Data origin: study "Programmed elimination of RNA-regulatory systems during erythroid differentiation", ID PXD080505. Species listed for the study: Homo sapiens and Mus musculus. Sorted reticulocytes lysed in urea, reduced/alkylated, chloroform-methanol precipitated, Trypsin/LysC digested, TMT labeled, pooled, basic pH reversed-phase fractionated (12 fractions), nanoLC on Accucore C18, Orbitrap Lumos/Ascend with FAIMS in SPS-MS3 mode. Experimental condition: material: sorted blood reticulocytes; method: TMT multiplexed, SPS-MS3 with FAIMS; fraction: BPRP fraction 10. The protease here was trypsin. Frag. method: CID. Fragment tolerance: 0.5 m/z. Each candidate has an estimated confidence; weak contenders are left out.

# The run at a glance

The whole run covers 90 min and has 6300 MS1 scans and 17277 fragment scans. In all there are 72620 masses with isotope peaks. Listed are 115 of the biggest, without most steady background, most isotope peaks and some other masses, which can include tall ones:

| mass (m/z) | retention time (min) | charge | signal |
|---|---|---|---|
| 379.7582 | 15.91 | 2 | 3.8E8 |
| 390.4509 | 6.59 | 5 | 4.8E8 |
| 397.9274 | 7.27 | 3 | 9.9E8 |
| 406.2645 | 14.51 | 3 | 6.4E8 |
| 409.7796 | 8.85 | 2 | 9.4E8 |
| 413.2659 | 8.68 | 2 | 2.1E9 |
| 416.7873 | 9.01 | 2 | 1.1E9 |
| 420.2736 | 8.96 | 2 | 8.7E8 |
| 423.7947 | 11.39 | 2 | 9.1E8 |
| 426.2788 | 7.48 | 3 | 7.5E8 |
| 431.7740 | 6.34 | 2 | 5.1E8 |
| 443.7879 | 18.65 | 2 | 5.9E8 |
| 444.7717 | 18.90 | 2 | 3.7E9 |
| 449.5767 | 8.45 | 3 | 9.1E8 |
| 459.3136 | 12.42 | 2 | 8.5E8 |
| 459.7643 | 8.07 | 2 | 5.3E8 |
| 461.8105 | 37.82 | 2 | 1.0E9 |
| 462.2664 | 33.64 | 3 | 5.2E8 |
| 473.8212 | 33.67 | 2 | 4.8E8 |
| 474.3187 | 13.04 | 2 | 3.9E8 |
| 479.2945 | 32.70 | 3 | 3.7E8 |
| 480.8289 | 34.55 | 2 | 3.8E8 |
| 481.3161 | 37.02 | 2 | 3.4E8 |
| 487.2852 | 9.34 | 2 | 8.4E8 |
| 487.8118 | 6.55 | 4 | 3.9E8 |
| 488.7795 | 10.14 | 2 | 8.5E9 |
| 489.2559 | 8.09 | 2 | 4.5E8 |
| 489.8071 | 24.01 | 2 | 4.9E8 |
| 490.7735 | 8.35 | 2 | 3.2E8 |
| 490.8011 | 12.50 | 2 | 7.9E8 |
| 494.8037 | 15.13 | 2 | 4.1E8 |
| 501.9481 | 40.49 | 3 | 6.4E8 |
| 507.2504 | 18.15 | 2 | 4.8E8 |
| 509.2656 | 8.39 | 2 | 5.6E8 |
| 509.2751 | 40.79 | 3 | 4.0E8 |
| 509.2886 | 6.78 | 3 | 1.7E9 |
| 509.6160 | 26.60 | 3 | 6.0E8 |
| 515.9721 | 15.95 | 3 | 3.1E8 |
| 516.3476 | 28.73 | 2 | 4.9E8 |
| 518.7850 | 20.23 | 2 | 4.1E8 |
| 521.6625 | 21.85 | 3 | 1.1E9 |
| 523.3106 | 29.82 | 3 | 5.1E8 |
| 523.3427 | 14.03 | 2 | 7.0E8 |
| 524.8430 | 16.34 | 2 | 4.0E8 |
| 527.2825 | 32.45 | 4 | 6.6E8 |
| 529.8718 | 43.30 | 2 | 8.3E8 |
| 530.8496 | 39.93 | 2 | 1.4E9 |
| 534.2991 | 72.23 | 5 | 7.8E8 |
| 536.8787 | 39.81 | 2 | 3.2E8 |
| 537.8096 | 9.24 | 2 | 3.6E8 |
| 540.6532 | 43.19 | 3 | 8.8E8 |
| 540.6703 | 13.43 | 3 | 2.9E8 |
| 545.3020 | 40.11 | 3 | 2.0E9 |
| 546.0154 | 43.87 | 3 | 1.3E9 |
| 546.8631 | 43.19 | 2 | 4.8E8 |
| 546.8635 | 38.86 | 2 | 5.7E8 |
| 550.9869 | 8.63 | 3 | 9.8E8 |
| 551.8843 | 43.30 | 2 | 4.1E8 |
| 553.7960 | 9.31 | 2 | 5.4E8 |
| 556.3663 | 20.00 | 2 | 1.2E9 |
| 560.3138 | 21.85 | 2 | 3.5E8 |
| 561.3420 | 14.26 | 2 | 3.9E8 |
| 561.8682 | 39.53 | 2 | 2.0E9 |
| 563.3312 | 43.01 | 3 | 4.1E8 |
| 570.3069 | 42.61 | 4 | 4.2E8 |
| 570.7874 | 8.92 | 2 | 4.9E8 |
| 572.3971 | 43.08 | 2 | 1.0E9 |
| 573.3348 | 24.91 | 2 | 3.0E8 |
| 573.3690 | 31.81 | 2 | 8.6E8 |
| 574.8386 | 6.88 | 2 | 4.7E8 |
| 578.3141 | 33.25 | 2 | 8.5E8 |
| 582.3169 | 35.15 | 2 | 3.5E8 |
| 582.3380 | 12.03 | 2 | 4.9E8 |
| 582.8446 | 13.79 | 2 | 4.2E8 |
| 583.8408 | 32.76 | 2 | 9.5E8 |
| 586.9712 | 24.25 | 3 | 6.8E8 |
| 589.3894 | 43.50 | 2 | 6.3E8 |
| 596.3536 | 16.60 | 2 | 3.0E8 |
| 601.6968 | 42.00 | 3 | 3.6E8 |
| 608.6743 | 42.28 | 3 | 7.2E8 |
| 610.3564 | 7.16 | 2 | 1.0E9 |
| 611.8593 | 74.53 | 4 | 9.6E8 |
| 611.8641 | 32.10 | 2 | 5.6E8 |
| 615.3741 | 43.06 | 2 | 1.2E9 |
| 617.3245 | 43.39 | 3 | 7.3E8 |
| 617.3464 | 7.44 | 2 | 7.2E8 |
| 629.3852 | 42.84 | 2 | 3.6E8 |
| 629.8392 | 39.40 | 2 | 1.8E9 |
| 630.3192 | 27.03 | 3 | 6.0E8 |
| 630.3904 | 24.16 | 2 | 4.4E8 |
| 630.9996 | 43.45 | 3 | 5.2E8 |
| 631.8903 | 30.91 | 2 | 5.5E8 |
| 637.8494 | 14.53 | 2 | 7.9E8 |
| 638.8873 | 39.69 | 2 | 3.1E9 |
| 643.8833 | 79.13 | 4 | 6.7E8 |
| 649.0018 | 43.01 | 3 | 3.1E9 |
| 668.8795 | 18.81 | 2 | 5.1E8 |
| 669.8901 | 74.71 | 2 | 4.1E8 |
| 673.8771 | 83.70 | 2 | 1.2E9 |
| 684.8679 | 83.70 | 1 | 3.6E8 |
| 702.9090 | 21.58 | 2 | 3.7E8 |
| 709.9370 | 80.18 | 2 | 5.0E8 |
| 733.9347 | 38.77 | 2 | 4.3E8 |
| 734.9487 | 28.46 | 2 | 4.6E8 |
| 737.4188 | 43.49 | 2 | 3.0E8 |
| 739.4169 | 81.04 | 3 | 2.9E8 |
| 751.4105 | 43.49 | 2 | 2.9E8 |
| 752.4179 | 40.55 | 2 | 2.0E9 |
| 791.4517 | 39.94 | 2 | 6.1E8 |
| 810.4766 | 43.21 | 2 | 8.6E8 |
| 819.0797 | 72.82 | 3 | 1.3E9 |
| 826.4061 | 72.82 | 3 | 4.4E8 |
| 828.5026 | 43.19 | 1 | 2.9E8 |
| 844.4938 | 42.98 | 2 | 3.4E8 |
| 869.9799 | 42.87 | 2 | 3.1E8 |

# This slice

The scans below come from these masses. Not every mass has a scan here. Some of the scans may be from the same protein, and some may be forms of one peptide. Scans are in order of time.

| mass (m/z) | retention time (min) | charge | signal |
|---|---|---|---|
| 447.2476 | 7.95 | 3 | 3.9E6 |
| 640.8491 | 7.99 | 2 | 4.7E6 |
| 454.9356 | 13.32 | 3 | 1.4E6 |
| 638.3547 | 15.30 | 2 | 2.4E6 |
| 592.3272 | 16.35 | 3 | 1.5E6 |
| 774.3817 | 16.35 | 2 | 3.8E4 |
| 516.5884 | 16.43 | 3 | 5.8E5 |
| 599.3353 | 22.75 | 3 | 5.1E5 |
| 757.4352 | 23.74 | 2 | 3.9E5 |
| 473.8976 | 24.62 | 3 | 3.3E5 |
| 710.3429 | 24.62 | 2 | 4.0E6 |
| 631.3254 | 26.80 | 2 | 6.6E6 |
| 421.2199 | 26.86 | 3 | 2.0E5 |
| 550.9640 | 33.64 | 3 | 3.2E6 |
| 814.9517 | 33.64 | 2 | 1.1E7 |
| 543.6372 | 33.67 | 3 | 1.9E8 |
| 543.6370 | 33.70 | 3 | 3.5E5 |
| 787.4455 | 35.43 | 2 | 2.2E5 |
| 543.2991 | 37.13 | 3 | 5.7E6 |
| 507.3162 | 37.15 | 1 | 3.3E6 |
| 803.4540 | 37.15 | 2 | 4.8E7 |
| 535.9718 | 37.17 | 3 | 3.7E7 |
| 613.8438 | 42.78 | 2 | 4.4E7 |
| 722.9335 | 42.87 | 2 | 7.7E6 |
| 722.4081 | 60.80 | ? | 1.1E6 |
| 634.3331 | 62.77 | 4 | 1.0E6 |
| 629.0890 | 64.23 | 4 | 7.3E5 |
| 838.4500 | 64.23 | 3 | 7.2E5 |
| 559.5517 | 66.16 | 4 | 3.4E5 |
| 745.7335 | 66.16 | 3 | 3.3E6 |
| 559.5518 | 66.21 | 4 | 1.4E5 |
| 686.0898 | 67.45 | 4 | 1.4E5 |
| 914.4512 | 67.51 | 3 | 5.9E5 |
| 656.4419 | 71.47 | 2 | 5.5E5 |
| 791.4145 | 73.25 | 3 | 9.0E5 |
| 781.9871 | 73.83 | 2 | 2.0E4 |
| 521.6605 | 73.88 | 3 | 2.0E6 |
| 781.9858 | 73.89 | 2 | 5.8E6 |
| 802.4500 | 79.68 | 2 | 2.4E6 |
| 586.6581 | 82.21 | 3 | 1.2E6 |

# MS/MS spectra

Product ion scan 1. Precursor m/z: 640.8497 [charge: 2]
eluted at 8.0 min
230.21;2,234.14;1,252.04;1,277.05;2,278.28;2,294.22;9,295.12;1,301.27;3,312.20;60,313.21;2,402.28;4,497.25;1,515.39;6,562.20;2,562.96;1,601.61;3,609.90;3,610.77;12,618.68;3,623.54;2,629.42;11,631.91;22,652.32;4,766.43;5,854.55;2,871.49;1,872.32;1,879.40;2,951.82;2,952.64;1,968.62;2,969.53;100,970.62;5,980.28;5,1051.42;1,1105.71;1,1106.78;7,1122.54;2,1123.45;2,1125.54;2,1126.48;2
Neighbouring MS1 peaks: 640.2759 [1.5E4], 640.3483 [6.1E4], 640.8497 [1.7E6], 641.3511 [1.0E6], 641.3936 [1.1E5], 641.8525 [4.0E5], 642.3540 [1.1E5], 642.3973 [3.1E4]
Interpreted peaks: 294.22 = y(2)-H2O+, 301.27 = b(1)+, 312.20 = y(2)+, 402.28 = b(2)+, 515.39 = b(3)+, 629.42 = b(4)+, 631.91 = prec-H2O++, 652.32 = y(5)+, 766.43 = y(6)+, 854.55 = b(6)+, 879.40 = y(7)+, 969.53 = b(7)+, 970.62 = b(7)+ isotope, 1106.78 = b(8)+
Top hit: [TMT6plex]-ATINPQDHR 0.99
Protein: AMP deaminase 3 (Ampd3, O08739)

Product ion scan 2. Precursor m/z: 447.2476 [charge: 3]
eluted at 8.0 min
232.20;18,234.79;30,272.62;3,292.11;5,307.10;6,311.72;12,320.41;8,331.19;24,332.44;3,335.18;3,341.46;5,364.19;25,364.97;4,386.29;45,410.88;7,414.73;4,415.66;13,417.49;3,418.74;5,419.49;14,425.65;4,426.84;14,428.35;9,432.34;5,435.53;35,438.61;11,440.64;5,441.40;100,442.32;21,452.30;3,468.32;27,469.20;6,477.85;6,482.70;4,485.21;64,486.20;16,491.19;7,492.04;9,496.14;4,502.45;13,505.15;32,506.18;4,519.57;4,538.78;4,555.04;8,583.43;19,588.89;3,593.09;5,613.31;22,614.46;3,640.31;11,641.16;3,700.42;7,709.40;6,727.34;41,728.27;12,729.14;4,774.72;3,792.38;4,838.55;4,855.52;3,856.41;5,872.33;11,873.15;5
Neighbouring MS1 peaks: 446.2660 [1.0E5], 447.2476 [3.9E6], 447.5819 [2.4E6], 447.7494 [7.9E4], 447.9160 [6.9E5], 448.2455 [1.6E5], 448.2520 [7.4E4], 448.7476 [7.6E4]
Interpreted peaks: 232.20 = y(2)+, 234.79 = y(4)++, 292.11 = y(5)++, 311.72 = y(6)-H2O++, 331.19 = y(3)+, 364.19 = y(7)++, 386.29 = b(2)+, 428.35 = y(8)++, 441.40 = prec-H2O+++, 468.32 = y(4)+, 469.20 = y(4)+ isotope, 477.85 = y(9)++, 485.21 = b(3)+, 486.20 = b(3)+ isotope, 505.15 = b(8)++, 555.04 = b(9)++, 583.43 = b(10)++ or y(5)+, 613.31 = b(4)+, 614.46 = b(4)+ isotope, 640.31 = y(6)+, 641.16 = y(6)+ isotope, 700.42 = b(5)+, 727.34 = y(7)+, 728.27 = y(7)+ isotope, 872.33 = b(7)+, 873.15 = b(7)+ isotope
Top hit: [TMT6plex]-GVVQSGDHVGR 0.99
Protein: (E3-independent) E2 ubiquitin-conjugating enzyme UBE2O (Ube2o, Q6ZPJ3)

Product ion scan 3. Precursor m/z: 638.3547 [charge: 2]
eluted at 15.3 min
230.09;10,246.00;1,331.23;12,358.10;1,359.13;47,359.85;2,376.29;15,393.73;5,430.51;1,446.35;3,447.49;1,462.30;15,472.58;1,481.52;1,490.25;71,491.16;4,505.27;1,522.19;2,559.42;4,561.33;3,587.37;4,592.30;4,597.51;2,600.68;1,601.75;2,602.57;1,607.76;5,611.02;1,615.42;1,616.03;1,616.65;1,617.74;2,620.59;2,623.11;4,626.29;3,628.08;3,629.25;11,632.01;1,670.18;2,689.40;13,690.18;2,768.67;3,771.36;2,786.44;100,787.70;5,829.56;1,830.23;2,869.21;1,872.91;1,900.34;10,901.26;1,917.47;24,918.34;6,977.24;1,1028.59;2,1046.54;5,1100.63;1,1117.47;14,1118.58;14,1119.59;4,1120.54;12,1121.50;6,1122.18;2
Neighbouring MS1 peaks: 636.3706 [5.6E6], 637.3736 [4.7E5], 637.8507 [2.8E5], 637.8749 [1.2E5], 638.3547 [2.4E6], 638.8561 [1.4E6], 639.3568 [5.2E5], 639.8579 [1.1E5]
Interpreted peaks: 331.23 = a(1)+, 359.13 = b(1)+, 376.29 = y(1)+, 393.73 = y(5)++, 462.30 = a(2)+, 490.25 = b(2)+, 491.16 = b(2)+ isotope, 559.42 = a(3)+, 587.37 = b(3)+, 592.30 = y(3)+, 629.25 = prec-H2O++, 689.40 = y(4)+, 786.44 = y(5)+, 900.34 = b(6)+, 901.26 = b(6)+ isotope, 917.47 = y(6)+, 918.34 = y(6)+ isotope
Top hit: [TMT6plex]-EMPPSEK[TMT6plex] 0.99
Protein: ATP-binding cassette sub-family F member 2 (Abcf2, Q99LE6)

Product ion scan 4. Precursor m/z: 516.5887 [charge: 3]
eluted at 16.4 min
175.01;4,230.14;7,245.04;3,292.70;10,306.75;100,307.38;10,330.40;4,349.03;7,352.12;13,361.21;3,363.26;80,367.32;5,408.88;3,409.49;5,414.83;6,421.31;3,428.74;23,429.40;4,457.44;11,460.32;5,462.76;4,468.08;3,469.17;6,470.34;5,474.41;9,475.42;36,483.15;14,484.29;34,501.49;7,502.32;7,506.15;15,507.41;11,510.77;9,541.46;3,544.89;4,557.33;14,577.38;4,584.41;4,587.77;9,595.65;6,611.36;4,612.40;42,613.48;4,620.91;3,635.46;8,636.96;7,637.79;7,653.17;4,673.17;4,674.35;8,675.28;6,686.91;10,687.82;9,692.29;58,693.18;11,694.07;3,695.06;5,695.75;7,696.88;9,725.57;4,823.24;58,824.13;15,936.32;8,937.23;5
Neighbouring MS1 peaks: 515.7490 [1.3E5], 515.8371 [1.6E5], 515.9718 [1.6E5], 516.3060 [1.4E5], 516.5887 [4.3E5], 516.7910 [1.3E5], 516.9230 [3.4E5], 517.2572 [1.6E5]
Interpreted peaks: 175.01 = y(1)+, 306.75 = b(4)++, 363.26 = b(5)++, 428.74 = b(6)++, 457.44 = b(7)++, 475.42 = b(3)+, 506.15 = y(4)+, 510.77 = prec-H2O+++, 557.33 = b(9)++, 612.40 = b(4)+, 613.48 = b(4)+ isotope, 635.46 = y(5)+, 692.29 = y(6)+, 693.18 = y(6)+ isotope, 725.57 = b(5)+, 823.24 = y(7)+, 824.13 = y(7)+ isotope, 936.32 = y(8)+, 937.23 = y(8)+ isotope
Top hit: [TMT6plex]-SSAHIMGEAMER 0.99
Protein: Threonine--tRNA ligase 1, cytoplasmic (Tars1, Q9D0R2)

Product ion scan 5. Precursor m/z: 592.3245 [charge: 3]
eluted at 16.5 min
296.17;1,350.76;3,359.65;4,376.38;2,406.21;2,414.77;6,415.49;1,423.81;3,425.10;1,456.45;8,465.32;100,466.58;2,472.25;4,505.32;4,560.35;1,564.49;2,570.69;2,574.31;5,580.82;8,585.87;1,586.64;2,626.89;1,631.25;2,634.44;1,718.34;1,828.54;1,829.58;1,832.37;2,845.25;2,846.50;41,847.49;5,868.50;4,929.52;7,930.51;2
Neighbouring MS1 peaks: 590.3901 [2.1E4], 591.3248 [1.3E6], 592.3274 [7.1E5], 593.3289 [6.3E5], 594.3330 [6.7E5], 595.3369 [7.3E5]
Interpreted peaks: 414.77 = b(6)-H2O++, 423.81 = b(6)++, 456.45 = y(6)-H2O++, 465.32 = y(6)++, 472.25 = b(7)++, 505.32 = y(2)+, 832.37 = y(5)+, 846.50 = b(6)+, 847.49 = b(6)+ isotope, 929.52 = y(6)+, 930.51 = y(6)+ isotope
Top hit: [TMT6plex]-SSLNSQPPTEEK[TMT6plex] 0.99
Protein: E3 ubiquitin-protein ligase MYCBP2 (Mycbp2, Q7TPH6)

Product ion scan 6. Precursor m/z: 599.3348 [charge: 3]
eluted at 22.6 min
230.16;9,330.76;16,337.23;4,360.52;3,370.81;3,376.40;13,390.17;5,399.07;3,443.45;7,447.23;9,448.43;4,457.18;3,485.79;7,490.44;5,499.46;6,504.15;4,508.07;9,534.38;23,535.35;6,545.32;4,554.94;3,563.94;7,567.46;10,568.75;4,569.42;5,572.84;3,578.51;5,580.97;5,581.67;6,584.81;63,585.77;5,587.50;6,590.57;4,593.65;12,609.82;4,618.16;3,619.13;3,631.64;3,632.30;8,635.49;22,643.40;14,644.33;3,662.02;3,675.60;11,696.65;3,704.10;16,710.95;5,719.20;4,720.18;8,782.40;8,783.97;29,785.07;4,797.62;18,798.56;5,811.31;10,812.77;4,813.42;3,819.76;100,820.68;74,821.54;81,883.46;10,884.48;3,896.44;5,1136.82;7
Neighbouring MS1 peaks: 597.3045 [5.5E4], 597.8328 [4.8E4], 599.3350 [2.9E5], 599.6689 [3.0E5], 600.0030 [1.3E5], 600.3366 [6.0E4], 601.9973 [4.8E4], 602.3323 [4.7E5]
Interpreted peaks: 330.76 = b(4)++, 376.40 = y(1)+, 390.17 = b(1)+, 447.23 = b(2)+ or y(2)+, 504.15 = b(3)+, 508.07 = b(8)++, 534.38 = y(3)+, 535.35 = y(3)+ isotope, 568.75 = y(9)++, 593.65 = prec-H2O+++, 632.30 = b(10)++ or a(4)+, 635.49 = y(4)+, 643.40 = b(4)-NH3+, 644.33 = b(4)-NH3+ isotope, 675.60 = y(11)++ or b(11)++, 704.10 = y(12)++, 710.95 = b(12)++, 782.40 = y(5)+, 883.46 = y(6)+, 884.48 = y(6)+ isotope, 1136.82 = y(9)+
Top hit: [TMT6plex]-C[Carbamidomethyl]GGRPGVTFTSAK[TMT6plex] 0.99
Protein: (E3-independent) E2 ubiquitin-conjugating enzyme UBE2O (Ube2o, Q6ZPJ3)

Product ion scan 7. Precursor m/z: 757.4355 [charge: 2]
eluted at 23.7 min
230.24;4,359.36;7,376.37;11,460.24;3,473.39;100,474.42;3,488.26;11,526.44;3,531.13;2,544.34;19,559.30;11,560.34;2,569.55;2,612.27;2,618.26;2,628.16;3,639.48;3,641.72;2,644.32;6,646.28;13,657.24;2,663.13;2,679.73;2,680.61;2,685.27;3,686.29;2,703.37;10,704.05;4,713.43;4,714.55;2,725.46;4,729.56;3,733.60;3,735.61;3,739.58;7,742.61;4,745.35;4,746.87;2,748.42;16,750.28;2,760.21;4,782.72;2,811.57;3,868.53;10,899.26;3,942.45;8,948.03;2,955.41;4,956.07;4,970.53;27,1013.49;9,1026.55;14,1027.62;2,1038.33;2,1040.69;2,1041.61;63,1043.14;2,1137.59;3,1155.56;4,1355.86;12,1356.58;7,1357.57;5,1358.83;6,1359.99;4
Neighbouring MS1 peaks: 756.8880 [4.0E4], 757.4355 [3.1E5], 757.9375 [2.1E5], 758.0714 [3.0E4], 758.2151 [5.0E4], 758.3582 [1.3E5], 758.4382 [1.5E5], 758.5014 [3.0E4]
Interpreted peaks: 376.37 = y(1)+, 460.24 = a(2)+, 473.39 = y(2)+, 474.42 = y(2)+ isotope, 488.26 = b(2)+, 526.44 = y(3)-H2O+, 544.34 = y(3)+, 559.30 = b(3)+, 560.34 = b(3)+ isotope, 618.26 = a(4)+, 639.48 = y(4)-H2O+, 646.28 = b(4)+, 685.27 = b(5)-H2O+, 703.37 = b(5)+, 748.42 = prec-H2O++, 760.21 = b(6)+, 811.57 = y(6)+, 868.53 = y(7)+, 942.45 = a(8)+, 970.53 = b(8)+, 1013.49 = a(9)+, 1026.55 = y(9)+, 1027.62 = y(9)+ isotope, 1041.61 = b(9)+, 1137.59 = y(10)-H2O+, 1155.56 = y(10)+
Top hit: [TMT6plex]-EEASGGPLAPK[TMT6plex] 0.99
Protein: Vasodilator-stimulated phosphoprotein (Vasp, P70460)

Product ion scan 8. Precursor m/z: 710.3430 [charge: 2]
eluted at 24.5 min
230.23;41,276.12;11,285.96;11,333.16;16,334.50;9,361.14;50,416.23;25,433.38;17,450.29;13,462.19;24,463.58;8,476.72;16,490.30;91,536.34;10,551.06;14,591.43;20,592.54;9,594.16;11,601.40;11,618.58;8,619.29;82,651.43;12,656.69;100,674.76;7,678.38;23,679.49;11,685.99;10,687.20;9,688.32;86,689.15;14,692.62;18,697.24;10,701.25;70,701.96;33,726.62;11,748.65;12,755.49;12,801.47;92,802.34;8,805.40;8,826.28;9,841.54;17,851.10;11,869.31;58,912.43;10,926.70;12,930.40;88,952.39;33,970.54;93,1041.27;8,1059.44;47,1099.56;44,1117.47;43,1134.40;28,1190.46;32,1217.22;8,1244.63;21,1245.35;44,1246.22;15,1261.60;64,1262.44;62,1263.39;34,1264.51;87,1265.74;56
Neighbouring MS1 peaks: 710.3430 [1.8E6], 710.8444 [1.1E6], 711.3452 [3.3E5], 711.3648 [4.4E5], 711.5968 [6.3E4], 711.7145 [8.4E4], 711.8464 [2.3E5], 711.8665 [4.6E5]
Interpreted peaks: 276.12 = y(4)++, 333.16 = a(1)+, 361.14 = b(1)+, 450.29 = y(3)+, 462.19 = a(2)+, 490.30 = b(2)+, 601.40 = b(3)-H2O+, 619.29 = b(3)+, 688.32 = b(4)-H2O+, 689.15 = b(4)-H2O+ isotope, 701.25 = prec-H2O++, 801.47 = y(6)+, 802.34 = y(6)+ isotope, 869.31 = b(5)+, 912.43 = y(7)-H2O+, 930.40 = y(7)+, 952.39 = b(6)-H2O+, 970.54 = b(6)+, 1059.44 = y(8)+, 1117.47 = b(7)+
Top hit: [TMT6plex]-MEESYTFQR 0.99
Protein: Protein mono-ADP-ribosyltransferase PARP9 (Parp9, Q8CAS9)

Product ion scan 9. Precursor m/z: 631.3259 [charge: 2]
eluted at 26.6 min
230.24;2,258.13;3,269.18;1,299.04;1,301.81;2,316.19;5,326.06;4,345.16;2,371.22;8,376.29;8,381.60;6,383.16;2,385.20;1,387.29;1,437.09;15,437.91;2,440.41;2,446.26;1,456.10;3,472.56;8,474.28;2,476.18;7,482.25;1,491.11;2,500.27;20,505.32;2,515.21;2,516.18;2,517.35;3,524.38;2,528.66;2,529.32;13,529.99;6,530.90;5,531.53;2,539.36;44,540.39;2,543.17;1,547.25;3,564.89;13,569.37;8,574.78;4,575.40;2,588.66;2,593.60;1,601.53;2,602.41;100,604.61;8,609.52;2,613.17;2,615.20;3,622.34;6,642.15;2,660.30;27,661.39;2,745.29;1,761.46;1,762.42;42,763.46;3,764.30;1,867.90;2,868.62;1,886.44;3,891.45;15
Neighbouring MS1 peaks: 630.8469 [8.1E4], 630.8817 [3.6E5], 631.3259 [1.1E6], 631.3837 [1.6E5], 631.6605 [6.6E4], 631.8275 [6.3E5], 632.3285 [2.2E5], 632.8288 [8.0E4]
Interpreted peaks: 371.22 = b(3)+, 376.29 = y(1)+, 500.27 = b(4)+, 505.32 = y(2)+, 539.36 = y(6)++, 574.78 = y(7)++, 602.41 = y(3)+, 622.34 = prec-H2O++, 660.30 = b(5)+, 661.39 = b(5)+ isotope, 762.42 = y(4)+, 763.46 = y(4)+ isotope, 886.44 = b(7)+, 891.45 = y(5)+
Top hit: IAWEC[Carbamidomethyl]PEK[TMT6plex] 0.99
Protein: (E3-independent) E2 ubiquitin-conjugating enzyme UBE2O (Ube2o, Q6ZPJ3)

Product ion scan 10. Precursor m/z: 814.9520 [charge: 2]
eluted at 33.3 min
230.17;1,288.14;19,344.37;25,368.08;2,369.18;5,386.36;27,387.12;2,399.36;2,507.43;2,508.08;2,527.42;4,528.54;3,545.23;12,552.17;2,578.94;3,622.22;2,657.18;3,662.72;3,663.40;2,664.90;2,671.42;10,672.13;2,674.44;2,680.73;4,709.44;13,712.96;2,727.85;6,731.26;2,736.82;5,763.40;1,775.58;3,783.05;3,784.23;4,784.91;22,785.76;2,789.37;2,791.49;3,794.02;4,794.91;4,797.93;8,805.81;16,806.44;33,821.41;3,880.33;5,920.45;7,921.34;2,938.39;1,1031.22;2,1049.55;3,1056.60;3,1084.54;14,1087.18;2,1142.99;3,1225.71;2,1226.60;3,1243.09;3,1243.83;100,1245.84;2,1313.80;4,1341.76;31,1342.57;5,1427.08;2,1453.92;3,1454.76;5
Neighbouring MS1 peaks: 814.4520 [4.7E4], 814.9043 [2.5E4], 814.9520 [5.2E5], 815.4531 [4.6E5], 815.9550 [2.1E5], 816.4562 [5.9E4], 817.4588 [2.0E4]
Interpreted peaks: 288.14 = y(2)+, 386.36 = b(1)+, 545.23 = y(4)+, 622.22 = y(10)++, 671.42 = b(9)++, 674.44 = y(5)+, 709.44 = b(4)+, 791.49 = b(5)-NH3+, 805.81 = prec-H2O++, 821.41 = y(6)+, 920.45 = y(7)+, 921.34 = y(7)+ isotope, 1049.55 = y(8)+, 1056.60 = a(7)+, 1084.54 = b(7)+, 1226.60 = y(10)-NH3+, 1243.83 = y(10)+, 1341.76 = b(9)+, 1342.57 = b(9)+ isotope, 1454.76 = b(10)+
Top hit: [TMT6plex]-RPPEVFEQEIR 0.99
Protein: (E3-independent) E2 ubiquitin-conjugating enzyme UBE2O (Ube2o, Q6ZPJ3)

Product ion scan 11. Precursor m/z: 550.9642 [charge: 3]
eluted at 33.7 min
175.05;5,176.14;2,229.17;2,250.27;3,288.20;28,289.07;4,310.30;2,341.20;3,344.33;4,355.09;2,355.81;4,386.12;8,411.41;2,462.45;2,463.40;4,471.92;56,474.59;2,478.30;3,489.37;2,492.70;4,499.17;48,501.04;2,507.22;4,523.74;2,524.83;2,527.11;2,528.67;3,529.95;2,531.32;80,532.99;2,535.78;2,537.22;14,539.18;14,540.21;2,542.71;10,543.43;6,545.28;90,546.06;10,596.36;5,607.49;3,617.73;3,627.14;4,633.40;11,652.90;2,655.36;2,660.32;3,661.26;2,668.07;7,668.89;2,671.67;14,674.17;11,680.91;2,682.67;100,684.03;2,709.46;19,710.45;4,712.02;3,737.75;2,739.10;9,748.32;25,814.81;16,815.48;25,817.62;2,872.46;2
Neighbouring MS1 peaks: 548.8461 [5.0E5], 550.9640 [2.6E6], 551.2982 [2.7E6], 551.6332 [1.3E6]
Relative to scan 10, the neutral mass is about 21.98 Da heavier. Shared peaks include scan 10's b(1)+, b(4)+, y(2)+ and y(4)+. Shifted by that mass, divided by the ion's charge: that scan's b(9)++ to 682.67, y(10)++ to 633.40.
Interpreted peaks: 175.05 = y(1)+, 288.20 = y(2)+, 386.12 = b(1)+, 471.92 = y(7)++, 478.30 = b(6)++, 545.28 = y(4)+, 633.40 = y(10)++, 682.67 = b(9)++, 709.46 = b(4)+, 710.45 = b(4)+ isotope, 739.10 = b(10)++
Top hit: [TMT6plex]-RPPEVFEQEIR and a sodium ion in place of a proton (+21.982 Da), position not fixed by the fragments 0.90
Protein: (E3-independent) E2 ubiquitin-conjugating enzyme UBE2O (Ube2o, Q6ZPJ3)

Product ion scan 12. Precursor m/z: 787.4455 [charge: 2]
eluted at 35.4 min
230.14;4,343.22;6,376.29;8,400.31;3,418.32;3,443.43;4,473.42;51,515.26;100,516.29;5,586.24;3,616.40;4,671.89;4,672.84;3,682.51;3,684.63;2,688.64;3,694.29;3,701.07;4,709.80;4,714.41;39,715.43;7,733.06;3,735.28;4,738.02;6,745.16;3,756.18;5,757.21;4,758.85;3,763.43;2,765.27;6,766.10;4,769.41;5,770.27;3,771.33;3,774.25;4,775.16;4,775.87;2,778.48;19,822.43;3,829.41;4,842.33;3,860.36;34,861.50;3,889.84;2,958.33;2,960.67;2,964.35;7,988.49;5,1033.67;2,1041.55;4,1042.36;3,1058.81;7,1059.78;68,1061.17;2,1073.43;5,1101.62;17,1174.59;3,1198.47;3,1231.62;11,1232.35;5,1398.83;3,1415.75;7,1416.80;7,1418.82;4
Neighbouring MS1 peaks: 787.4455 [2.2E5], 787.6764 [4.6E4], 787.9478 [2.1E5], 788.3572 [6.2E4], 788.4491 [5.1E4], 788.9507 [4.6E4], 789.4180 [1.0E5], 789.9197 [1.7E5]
Interpreted peaks: 343.22 = b(1)+, 376.29 = y(1)+, 400.31 = b(2)+, 473.42 = y(2)+, 515.26 = b(3)+, 516.29 = b(3)+ isotope, 616.40 = b(4)+, 714.41 = y(5)+, 715.43 = y(5)+ isotope, 778.48 = prec-H2O++, 829.41 = y(6)+, 842.33 = b(6)-H2O+, 860.36 = b(6)+, 861.50 = b(6)+ isotope, 988.49 = b(8)+, 1041.55 = y(8)-H2O+, 1042.36 = y(8)-H2O+ isotope, 1059.78 = y(8)+, 1101.62 = b(9)+, 1174.59 = y(9)+, 1198.47 = b(10)+, 1231.62 = y(10)+
Top hit: [TMT6plex]-IGN[Deamidated]TEDGALPK[TMT6plex] 0.99
Protein: (E3-independent) E2 ubiquitin-conjugating enzyme UBE2O (Ube2o, Q6ZPJ3)

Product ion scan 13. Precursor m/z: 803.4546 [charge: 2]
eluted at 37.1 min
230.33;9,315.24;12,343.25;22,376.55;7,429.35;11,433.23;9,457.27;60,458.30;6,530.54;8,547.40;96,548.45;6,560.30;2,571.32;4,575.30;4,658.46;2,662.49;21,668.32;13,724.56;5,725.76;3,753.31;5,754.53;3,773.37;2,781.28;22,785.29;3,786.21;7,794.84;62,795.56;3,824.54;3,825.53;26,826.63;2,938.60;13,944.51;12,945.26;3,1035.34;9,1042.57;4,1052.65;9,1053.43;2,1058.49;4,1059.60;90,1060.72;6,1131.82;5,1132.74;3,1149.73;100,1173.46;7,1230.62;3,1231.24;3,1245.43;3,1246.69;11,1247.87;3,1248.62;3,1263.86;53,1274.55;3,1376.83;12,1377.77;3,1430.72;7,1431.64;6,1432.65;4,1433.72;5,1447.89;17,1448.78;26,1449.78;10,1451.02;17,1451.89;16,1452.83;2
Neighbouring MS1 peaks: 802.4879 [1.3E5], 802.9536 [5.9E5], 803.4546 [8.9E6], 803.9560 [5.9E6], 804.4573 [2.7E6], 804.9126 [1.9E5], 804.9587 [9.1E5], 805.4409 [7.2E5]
Interpreted peaks: 315.24 = a(1)+, 343.25 = b(1)+, 376.55 = y(1)+, 429.35 = a(2)+, 433.23 = y(2)+, 457.27 = b(2)+, 458.30 = b(2)+ isotope, 547.40 = y(3)+, 548.45 = y(3)+ isotope, 575.30 = y(8)++, 662.49 = y(4)+, 668.32 = b(4)+, 781.28 = b(5)+, 794.84 = prec-H2O++, 825.53 = y(5)+, 826.63 = y(5)+ isotope, 938.60 = y(6)+, 944.51 = b(6)+, 1042.57 = b(7)-NH3+, 1052.65 = y(7)+, 1059.60 = b(7)+, 1060.72 = b(7)+ isotope, 1149.73 = y(8)+, 1173.46 = b(8)+, 1230.62 = b(9)+, 1246.69 = y(9)-NH3+, 1247.87 = y(9)-NH3+ isotope, 1263.86 = y(9)+
Top hit: [TMT6plex]-LNPNLYDNGK[TMT6plex] 0.99
Protein: (E3-independent) E2 ubiquitin-conjugating enzyme UBE2O (Ube2o, Q6ZPJ3)

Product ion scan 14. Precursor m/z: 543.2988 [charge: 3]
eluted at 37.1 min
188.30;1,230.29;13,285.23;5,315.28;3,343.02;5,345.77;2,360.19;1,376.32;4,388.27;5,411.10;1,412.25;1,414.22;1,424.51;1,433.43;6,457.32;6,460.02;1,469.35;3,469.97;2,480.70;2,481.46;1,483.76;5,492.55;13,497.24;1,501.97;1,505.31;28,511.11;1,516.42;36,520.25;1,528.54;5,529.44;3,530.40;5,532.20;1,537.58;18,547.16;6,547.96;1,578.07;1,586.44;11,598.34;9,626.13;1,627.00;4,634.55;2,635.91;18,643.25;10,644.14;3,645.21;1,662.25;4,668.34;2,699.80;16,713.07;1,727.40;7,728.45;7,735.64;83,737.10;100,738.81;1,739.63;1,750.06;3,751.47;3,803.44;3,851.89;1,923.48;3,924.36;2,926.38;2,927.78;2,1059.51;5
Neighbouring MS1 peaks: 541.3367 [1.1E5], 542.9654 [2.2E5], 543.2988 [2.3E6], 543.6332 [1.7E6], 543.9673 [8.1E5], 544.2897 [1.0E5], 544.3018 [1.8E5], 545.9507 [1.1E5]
Interpreted peaks: 315.28 = a(1)+, 376.32 = y(1)+, 433.43 = y(2)+, 457.32 = b(2)+, 480.70 = y(6)++, 547.16 = y(3)+, 586.44 = y(8)++, 598.34 = b(8)++, 627.00 = b(9)++, 643.25 = y(9)++, 926.38 = b(6)-H2O+
Top hit: [TMT6plex]-LNPNLYDNGK[TMT6plex] with a sodium ion in place of a proton (+21.982 Da); the site is not settled 0.40 or none of these 0.60
Protein: (E3-independent) E2 ubiquitin-conjugating enzyme UBE2O (Ube2o, Q6ZPJ3), if the peptide is right

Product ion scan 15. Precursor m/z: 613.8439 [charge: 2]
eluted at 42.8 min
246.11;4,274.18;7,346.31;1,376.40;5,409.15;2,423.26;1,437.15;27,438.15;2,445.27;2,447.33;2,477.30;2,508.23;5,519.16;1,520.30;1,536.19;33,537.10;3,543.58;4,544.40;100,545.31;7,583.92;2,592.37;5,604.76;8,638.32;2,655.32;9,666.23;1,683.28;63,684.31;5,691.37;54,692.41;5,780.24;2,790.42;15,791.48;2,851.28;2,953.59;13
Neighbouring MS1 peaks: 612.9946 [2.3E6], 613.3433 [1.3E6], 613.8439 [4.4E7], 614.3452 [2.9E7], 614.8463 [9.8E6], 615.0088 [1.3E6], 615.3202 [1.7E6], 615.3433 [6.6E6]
Interpreted peaks: 246.11 = a(2)+, 274.18 = b(2)+, 376.40 = y(1)+, 437.15 = b(3)+, 438.15 = b(3)+ isotope, 447.33 = y(2)+, 477.30 = y(6)++, 508.23 = a(4)+, 536.19 = b(4)+, 537.10 = b(4)+ isotope, 544.40 = y(3)+, 545.31 = y(3)+ isotope, 604.76 = prec-H2O++, 655.32 = a(5)+, 683.28 = b(5)+, 684.31 = b(5)+ isotope, 691.37 = y(4)+, 692.41 = y(4)+ isotope, 790.42 = y(5)+, 791.48 = y(5)+ isotope, 953.59 = y(6)+
Top hit: C[Carbamidomethyl]LYVFPAK[TMT6plex] 0.99
Protein: (E3-independent) E2 ubiquitin-conjugating enzyme UBE2O (Ube2o, Q6ZPJ3)

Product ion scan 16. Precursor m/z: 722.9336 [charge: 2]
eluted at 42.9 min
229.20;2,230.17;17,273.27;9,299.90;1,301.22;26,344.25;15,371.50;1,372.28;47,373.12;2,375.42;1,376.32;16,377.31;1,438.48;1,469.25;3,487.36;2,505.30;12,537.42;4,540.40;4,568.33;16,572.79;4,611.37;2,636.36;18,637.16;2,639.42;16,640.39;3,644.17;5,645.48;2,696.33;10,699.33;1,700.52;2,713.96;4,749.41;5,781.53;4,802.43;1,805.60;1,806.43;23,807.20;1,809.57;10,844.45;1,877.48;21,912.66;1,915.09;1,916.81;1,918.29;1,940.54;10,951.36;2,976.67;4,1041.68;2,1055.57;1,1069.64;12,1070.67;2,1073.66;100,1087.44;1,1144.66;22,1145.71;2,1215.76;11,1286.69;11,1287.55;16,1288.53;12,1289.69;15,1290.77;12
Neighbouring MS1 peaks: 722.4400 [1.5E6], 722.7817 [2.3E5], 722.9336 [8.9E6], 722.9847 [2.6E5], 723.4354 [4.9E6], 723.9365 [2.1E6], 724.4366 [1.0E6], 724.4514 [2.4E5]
Interpreted peaks: 273.27 = a(1)+, 301.22 = b(1)+, 344.25 = a(2)+, 372.28 = b(2)+, 373.12 = b(2)+ isotope, 376.32 = y(1)+, 377.31 = y(1)+ isotope, 469.25 = b(3)+, 487.36 = y(2)-H2O+, 505.30 = y(2)+, 537.42 = y(8)++, 540.40 = a(4)+, 568.33 = b(4)+, 572.79 = y(9)++, 611.37 = a(5)+, 636.36 = y(3)+, 639.42 = b(5)+, 640.39 = b(5)+ isotope, 696.33 = b(6)+, 713.96 = prec-H2O++, 749.41 = y(4)+, 781.53 = a(7)+, 806.43 = y(5)+, 809.57 = b(7)+, 877.48 = y(6)+, 940.54 = b(8)+, 976.67 = y(7)+, 1069.64 = b(9)+, 1070.67 = b(9)+ isotope, 1073.66 = y(8)+, 1144.66 = y(9)+, 1145.71 = y(9)+ isotope
Top hit: [TMT6plex]-AAPVAGLMEK[TMT6plex] 0.99
Protein: (E3-independent) E2 ubiquitin-conjugating enzyme UBE2O (Ube2o, Q6ZPJ3)

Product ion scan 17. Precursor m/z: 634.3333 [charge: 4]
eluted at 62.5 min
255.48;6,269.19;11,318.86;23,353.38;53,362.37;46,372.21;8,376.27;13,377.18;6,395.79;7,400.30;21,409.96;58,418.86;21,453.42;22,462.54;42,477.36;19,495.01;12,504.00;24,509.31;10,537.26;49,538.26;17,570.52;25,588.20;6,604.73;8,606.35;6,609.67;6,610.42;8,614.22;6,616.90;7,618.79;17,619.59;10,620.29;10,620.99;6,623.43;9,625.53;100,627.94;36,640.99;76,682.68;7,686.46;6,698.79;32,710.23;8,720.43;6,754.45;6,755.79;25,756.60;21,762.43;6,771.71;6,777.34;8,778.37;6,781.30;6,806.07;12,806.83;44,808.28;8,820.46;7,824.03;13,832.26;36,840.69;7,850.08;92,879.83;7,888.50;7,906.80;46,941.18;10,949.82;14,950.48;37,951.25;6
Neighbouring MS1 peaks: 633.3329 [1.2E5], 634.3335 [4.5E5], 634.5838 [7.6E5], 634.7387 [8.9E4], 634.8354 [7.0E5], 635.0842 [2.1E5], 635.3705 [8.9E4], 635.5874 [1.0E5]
Interpreted peaks: 269.19 = b(3)++, 318.86 = b(4)++, 362.37 = b(5)++, 372.21 = a(2)+, 376.27 = y(1)+, 400.30 = b(2)+, 418.86 = b(6)++, 462.54 = b(7)++, 477.36 = y(2)+, 509.31 = a(3)+, 537.26 = b(3)+, 538.26 = b(3)+ isotope, 570.52 = b(9)++, 623.43 = y(3)-NH3+, 627.94 = b(10)++, 640.99 = y(8)++, 698.79 = y(9)++, 755.79 = y(10)++, 777.34 = y(4)+, 806.07 = b(13)++, 806.83 = y(11)++, 850.08 = y(12)++, 906.80 = y(13)++, 941.18 = y(14)-H2O++, 949.82 = y(14)++
Top hit: [TMT6plex]-GLHVSLSTDDPMQFHYTK[TMT6plex] 0.99
Protein: AMP deaminase 3 (Ampd3, O08739)

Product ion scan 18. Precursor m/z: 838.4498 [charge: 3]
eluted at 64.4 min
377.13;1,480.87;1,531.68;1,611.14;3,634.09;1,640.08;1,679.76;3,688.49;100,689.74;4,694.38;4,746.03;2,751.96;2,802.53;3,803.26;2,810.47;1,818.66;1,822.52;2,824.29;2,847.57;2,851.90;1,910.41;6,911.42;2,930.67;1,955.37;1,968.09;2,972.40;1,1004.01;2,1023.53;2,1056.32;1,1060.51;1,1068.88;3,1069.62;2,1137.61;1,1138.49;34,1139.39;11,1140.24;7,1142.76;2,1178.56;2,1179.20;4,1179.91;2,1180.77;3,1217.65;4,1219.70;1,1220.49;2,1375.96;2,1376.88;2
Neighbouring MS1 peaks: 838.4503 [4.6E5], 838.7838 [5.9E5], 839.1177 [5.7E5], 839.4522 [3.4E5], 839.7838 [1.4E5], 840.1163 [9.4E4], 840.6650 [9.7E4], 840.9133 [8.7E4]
Interpreted peaks: 688.49 = y(8)++, 694.38 = b(4)+, 746.03 = y(9)++, 802.53 = y(10)++, 847.57 = y(3)+, 910.41 = b(6)+, 911.42 = b(6)+ isotope, 1023.53 = b(7)+, 1138.49 = b(8)+, 1139.39 = b(8)+ isotope, 1217.65 = b(9)-H2O+, 1375.96 = y(8)+, 1376.88 = y(8)+ isotope
Top hit: [TMT6plex]-FMADTDLDPGC[Carbamidomethyl]TLNK[TMT6plex]K[TMT6plex] 0.99
Protein: Threonine--tRNA ligase 1, cytoplasmic (Tars1, Q9D0R2)

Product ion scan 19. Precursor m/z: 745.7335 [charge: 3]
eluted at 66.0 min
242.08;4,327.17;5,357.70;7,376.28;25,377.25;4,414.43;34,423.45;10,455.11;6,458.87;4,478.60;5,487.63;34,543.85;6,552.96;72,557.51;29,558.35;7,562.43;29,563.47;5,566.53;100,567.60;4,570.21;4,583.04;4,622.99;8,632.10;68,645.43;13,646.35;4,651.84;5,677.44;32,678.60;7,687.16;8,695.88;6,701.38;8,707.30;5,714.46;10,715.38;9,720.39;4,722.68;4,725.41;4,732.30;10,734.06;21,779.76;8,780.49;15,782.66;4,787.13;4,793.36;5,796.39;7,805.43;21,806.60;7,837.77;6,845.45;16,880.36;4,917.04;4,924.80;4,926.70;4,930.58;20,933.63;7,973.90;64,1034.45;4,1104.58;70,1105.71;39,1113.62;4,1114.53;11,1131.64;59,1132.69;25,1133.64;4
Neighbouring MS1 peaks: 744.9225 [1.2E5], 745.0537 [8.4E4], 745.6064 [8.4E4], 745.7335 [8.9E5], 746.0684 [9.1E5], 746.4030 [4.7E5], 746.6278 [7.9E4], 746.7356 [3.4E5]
Interpreted peaks: 376.28 = y(1)+, 377.25 = y(1)+ isotope, 423.45 = b(6)++, 487.63 = b(7)++, 543.85 = b(8)-H2O++, 552.96 = b(8)++, 557.51 = y(7)-H2O++, 562.43 = y(2)+, 563.47 = y(2)+ isotope, 566.53 = y(7)++, 632.10 = y(8)++, 645.43 = b(4)+, 646.35 = b(4)+ isotope, 651.84 = b(10)++, 677.44 = y(3)+, 678.60 = y(3)+ isotope, 695.88 = y(9)++, 714.46 = b(5)-H2O+, 732.30 = b(5)+, 779.76 = b(12)++, 805.43 = y(4)+, 806.60 = y(4)+ isotope, 845.45 = b(6)+, 930.58 = b(14)++, 933.63 = y(5)+, 1104.58 = b(8)+, 1105.71 = b(8)+ isotope, 1113.62 = y(7)-H2O+, 1114.53 = y(7)-NH3+, 1131.64 = y(7)+, 1132.69 = y(7)+ isotope
Top hit: [TMT6plex]-SQSLSLQMPTQQDWK[TMT6plex] 0.99
Protein: AMP deaminase 3 (Ampd3, O08739)

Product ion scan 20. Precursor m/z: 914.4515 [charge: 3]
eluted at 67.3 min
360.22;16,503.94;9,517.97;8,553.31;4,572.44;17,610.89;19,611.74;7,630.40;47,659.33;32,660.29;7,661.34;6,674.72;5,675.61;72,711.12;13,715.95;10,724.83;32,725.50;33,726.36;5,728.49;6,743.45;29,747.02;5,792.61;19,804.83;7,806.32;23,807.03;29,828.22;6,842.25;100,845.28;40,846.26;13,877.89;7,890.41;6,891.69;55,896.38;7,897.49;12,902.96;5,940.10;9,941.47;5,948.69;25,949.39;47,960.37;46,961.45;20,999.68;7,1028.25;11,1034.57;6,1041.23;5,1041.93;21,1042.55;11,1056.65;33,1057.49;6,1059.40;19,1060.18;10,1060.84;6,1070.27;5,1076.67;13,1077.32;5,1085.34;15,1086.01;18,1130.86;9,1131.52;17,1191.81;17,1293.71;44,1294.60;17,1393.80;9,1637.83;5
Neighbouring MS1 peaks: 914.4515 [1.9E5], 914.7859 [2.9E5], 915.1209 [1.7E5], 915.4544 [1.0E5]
Interpreted peaks: 360.22 = y(3)+, 517.97 = b(8)++, 553.31 = b(9)++, 572.44 = y(5)+, 610.89 = b(10)++, 630.40 = b(4)+, 659.33 = y(6)+, 660.29 = y(6)+ isotope, 675.61 = b(11)++, 715.95 = b(12)-H2O++, 724.83 = b(12)++, 743.45 = b(5)+, 806.32 = b(13)++, 828.22 = y(7)-NH3+, 842.25 = b(14)++, 845.28 = y(7)+, 846.26 = y(7)+ isotope, 891.69 = b(15)++, 897.49 = b(7)+, 940.10 = b(16)-H2O++, 949.39 = b(16)++, 960.37 = y(8)+, 961.45 = y(8)+ isotope, 1034.57 = b(8)+, 1041.93 = b(17)++, 1056.65 = y(19)++, 1059.40 = y(9)+, 1076.67 = b(18)-H2O++, 1086.01 = b(18)++, 1191.81 = b(20)++, 1293.71 = y(11)+, 1294.60 = y(11)+ isotope
Top hit: [TMT6plex]-LATDLPGHADEVYAVDWSPDGQR 0.99
Protein: Notchless protein homolog 1 (Nle1, Q8VEJ4)

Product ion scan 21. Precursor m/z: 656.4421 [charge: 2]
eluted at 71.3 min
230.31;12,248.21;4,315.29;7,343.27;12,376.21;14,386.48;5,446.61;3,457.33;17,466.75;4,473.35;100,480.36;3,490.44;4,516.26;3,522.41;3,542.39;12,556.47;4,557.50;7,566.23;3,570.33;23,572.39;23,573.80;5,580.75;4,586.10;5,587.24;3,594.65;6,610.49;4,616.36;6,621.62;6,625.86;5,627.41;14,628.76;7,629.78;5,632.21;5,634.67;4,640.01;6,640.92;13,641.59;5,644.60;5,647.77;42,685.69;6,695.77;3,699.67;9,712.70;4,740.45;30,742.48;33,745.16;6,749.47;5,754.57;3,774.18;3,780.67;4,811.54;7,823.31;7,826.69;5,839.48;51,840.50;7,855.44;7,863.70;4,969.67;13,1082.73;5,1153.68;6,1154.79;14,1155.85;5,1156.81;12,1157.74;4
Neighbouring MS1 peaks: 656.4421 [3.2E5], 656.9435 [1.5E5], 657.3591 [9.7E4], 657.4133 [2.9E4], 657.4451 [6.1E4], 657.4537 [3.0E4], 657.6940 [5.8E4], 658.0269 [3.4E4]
Interpreted peaks: 315.29 = a(1)+, 343.27 = b(1)+, 376.21 = y(1)+, 457.33 = b(2)+, 473.35 = y(2)+, 542.39 = a(3)+, 570.33 = b(3)+, 572.39 = y(3)+, 627.41 = b(4)+, 647.77 = prec-H2O++, 740.45 = b(5)+, 742.48 = y(5)+, 811.54 = a(6)+, 839.48 = b(6)+, 840.50 = b(6)+ isotope, 969.67 = y(7)+
Top hit: [TMT6plex]-LNLGIVPK[TMT6plex] 0.99
Protein: Phosphatidylinositol 4-kinase type 2-beta (Pi4k2b, Q8CBQ5)

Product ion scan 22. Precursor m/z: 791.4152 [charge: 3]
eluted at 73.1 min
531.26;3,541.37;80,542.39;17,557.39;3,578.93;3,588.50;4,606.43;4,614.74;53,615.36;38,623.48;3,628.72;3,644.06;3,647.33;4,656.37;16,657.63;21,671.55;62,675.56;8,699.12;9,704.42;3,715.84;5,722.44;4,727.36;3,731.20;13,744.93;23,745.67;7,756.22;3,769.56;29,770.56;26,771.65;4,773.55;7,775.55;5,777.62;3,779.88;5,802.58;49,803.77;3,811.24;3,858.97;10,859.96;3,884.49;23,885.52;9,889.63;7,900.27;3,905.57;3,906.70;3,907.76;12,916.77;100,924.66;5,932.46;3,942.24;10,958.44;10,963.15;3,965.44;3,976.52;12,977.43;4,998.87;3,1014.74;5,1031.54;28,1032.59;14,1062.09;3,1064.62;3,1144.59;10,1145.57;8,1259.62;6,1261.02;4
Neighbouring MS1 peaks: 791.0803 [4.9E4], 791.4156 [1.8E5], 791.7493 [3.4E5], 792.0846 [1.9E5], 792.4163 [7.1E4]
Interpreted peaks: 541.37 = y(5)+, 542.39 = y(5)+ isotope, 614.74 = b(9)++, 656.37 = y(6)+, 671.55 = b(10)++, 699.12 = y(12)++, 744.93 = b(11)++, 769.56 = y(7)+, 802.58 = b(12)++, 858.97 = b(13)++, 884.49 = y(8)+, 885.52 = y(8)+ isotope, 889.63 = b(6)+, 916.77 = b(14)++, 958.44 = b(7)-H2O+, 976.52 = b(7)+, 977.43 = b(7)+ isotope, 1031.54 = y(9)+, 1032.59 = y(9)+ isotope, 1144.59 = y(10)+, 1145.57 = y(10)+ isotope, 1259.62 = y(11)+
Top hit: [TMT6plex]-QETSLTSHDLFDIDPVVAR 0.99
Protein: E3 ubiquitin-protein ligase TRIP12 (Trip12, G5E870)

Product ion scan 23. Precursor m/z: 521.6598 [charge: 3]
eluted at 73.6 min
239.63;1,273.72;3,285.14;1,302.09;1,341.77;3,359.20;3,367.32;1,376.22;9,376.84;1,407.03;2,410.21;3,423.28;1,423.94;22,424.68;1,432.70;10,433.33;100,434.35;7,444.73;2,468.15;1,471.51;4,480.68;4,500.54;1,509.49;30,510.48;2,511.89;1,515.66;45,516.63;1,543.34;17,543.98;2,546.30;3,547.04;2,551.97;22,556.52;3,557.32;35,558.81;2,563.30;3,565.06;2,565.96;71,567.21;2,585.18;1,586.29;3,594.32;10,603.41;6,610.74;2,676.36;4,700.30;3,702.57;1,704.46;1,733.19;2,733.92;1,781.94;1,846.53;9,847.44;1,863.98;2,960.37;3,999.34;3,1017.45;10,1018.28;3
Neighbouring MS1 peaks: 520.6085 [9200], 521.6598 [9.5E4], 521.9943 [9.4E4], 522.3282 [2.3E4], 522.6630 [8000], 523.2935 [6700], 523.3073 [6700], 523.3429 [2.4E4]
Interpreted peaks: 273.72 = y(3)++, 376.22 = y(1)+, 423.94 = b(6)++, 433.33 = y(2)+, 434.35 = y(2)+ isotope, 480.68 = b(7)++, 509.49 = b(8)++, 515.66 = prec-H2O+++, 546.30 = y(3)+, 557.32 = y(9)++, 563.30 = b(3)+, 565.96 = b(9)++, 594.32 = b(10)++, 603.41 = y(4)+, 676.36 = b(4)+, 846.53 = b(6)+, 847.44 = b(6)+ isotope, 1017.45 = b(8)+, 1018.28 = b(8)+ isotope
Top hit: [TMT6plex]-YGLIGLNGIGK[TMT6plex] 0.99
Protein: ATP-binding cassette sub-family F member 2 (Abcf2, Q99LE6)

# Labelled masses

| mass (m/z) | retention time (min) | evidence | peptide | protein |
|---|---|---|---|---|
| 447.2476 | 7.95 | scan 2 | [TMT6plex]-GVVQSGDHVGR | Ube2o |
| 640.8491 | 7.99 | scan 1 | [TMT6plex]-ATINPQDHR | Ampd3 |
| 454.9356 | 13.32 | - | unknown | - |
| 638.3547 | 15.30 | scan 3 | [TMT6plex]-EMPPSEK[TMT6plex] | Abcf2 |
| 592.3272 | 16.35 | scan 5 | [TMT6plex]-SSLNSQPPTEEK[TMT6plex] | Mycbp2 |
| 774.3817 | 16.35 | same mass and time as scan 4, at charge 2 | [TMT6plex]-SSAHIMGEAMER | Tars1 |
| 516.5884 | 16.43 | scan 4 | [TMT6plex]-SSAHIMGEAMER | Tars1 |
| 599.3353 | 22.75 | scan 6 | [TMT6plex]-C[Carbamidomethyl]GGRPGVTFTSAK[TMT6plex] | Ube2o |
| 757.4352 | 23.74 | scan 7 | [TMT6plex]-EEASGGPLAPK[TMT6plex] | Vasp |
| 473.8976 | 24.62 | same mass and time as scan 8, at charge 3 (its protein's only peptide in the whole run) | [TMT6plex]-MEESYTFQR | Parp9 (rests on one peptide) |
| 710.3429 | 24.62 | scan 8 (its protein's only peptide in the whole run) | [TMT6plex]-MEESYTFQR | Parp9 (rests on one peptide) |
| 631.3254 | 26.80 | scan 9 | IAWEC[Carbamidomethyl]PEK[TMT6plex] | Ube2o |
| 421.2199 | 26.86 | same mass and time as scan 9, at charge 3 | IAWEC[Carbamidomethyl]PEK[TMT6plex] | Ube2o |
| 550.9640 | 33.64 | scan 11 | [TMT6plex]-RPPEVFEQEIR plus a sodium ion in place of a proton (+21.982 Da), site not determined | Ube2o |
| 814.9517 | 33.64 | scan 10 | [TMT6plex]-RPPEVFEQEIR | Ube2o |
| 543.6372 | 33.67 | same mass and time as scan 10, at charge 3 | [TMT6plex]-RPPEVFEQEIR | Ube2o |
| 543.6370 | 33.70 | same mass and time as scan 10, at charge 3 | [TMT6plex]-RPPEVFEQEIR | Ube2o |
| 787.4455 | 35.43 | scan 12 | [TMT6plex]-IGN[Deamidated]TEDGALPK[TMT6plex] | Ube2o |
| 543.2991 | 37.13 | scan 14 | [TMT6plex]-LNPNLYDNGK[TMT6plex], carrying a sodium ion in place of a proton (+21.982 Da) at an undetermined site (only a guess) | Ube2o, if the peptide is right |
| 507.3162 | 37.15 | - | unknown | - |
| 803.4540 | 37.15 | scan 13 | [TMT6plex]-LNPNLYDNGK[TMT6plex] | Ube2o |
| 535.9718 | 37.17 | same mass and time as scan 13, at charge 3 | [TMT6plex]-LNPNLYDNGK[TMT6plex] | Ube2o |
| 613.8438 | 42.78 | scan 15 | C[Carbamidomethyl]LYVFPAK[TMT6plex] | Ube2o |
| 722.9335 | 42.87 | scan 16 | [TMT6plex]-AAPVAGLMEK[TMT6plex] | Ube2o |
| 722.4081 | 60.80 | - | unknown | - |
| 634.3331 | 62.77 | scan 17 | [TMT6plex]-GLHVSLSTDDPMQFHYTK[TMT6plex] | Ampd3 |
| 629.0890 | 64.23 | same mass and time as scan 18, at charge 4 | [TMT6plex]-FMADTDLDPGC[Carbamidomethyl]TLNK[TMT6plex]K[TMT6plex] | Tars1 |
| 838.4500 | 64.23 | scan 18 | [TMT6plex]-FMADTDLDPGC[Carbamidomethyl]TLNK[TMT6plex]K[TMT6plex] | Tars1 |
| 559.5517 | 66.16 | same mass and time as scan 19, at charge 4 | [TMT6plex]-SQSLSLQMPTQQDWK[TMT6plex] | Ampd3 |
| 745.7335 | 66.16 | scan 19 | [TMT6plex]-SQSLSLQMPTQQDWK[TMT6plex] | Ampd3 |
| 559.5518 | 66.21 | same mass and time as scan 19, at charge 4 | [TMT6plex]-SQSLSLQMPTQQDWK[TMT6plex] | Ampd3 |
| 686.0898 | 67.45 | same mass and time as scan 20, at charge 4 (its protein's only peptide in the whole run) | [TMT6plex]-LATDLPGHADEVYAVDWSPDGQR | Nle1 (rests on one peptide) |
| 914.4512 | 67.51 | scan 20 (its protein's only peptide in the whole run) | [TMT6plex]-LATDLPGHADEVYAVDWSPDGQR | Nle1 (rests on one peptide) |
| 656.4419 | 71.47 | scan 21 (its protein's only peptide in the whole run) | [TMT6plex]-LNLGIVPK[TMT6plex] | Pi4k2b (rests on one peptide) |
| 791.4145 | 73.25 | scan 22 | [TMT6plex]-QETSLTSHDLFDIDPVVAR | Trip12 |
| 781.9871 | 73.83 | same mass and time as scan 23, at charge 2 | [TMT6plex]-YGLIGLNGIGK[TMT6plex] | Abcf2 |
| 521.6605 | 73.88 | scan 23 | [TMT6plex]-YGLIGLNGIGK[TMT6plex] | Abcf2 |
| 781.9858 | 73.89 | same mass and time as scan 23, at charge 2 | [TMT6plex]-YGLIGLNGIGK[TMT6plex] | Abcf2 |
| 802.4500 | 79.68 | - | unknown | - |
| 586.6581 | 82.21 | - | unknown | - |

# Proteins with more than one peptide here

- Scans 1, 17 and 19: 3 peptides of AMP deaminase 3 (Ampd3, O08739). These scans cover residues 83-97, 502-510 and 654-671 of its 766 residues.
- Scans 2, 6, 9, 10, 11, 12, 13, 15 and 16: 8 peptides of (E3-independent) E2 ubiquitin-conjugating enzyme UBE2O (Ube2o, Q6ZPJ3). These scans cover residues 348-355, 361-368, 600-610, 657-667, 789-798, 910-922, 1026-1035 and 1115-1125 of its 1288 residues. Scan 14 may belong here too.
- Scans 3 and 23: 2 peptides of ATP-binding cassette sub-family F member 2 (Abcf2, Q99LE6). These scans cover residues 119-129 and 155-161 of its 628 residues.
- Scans 4 and 18: 2 peptides of Threonine--tRNA ligase 1, cytoplasmic (Tars1, Q9D0R2). These scans cover residues 155-166 and 645-660 of its 722 residues.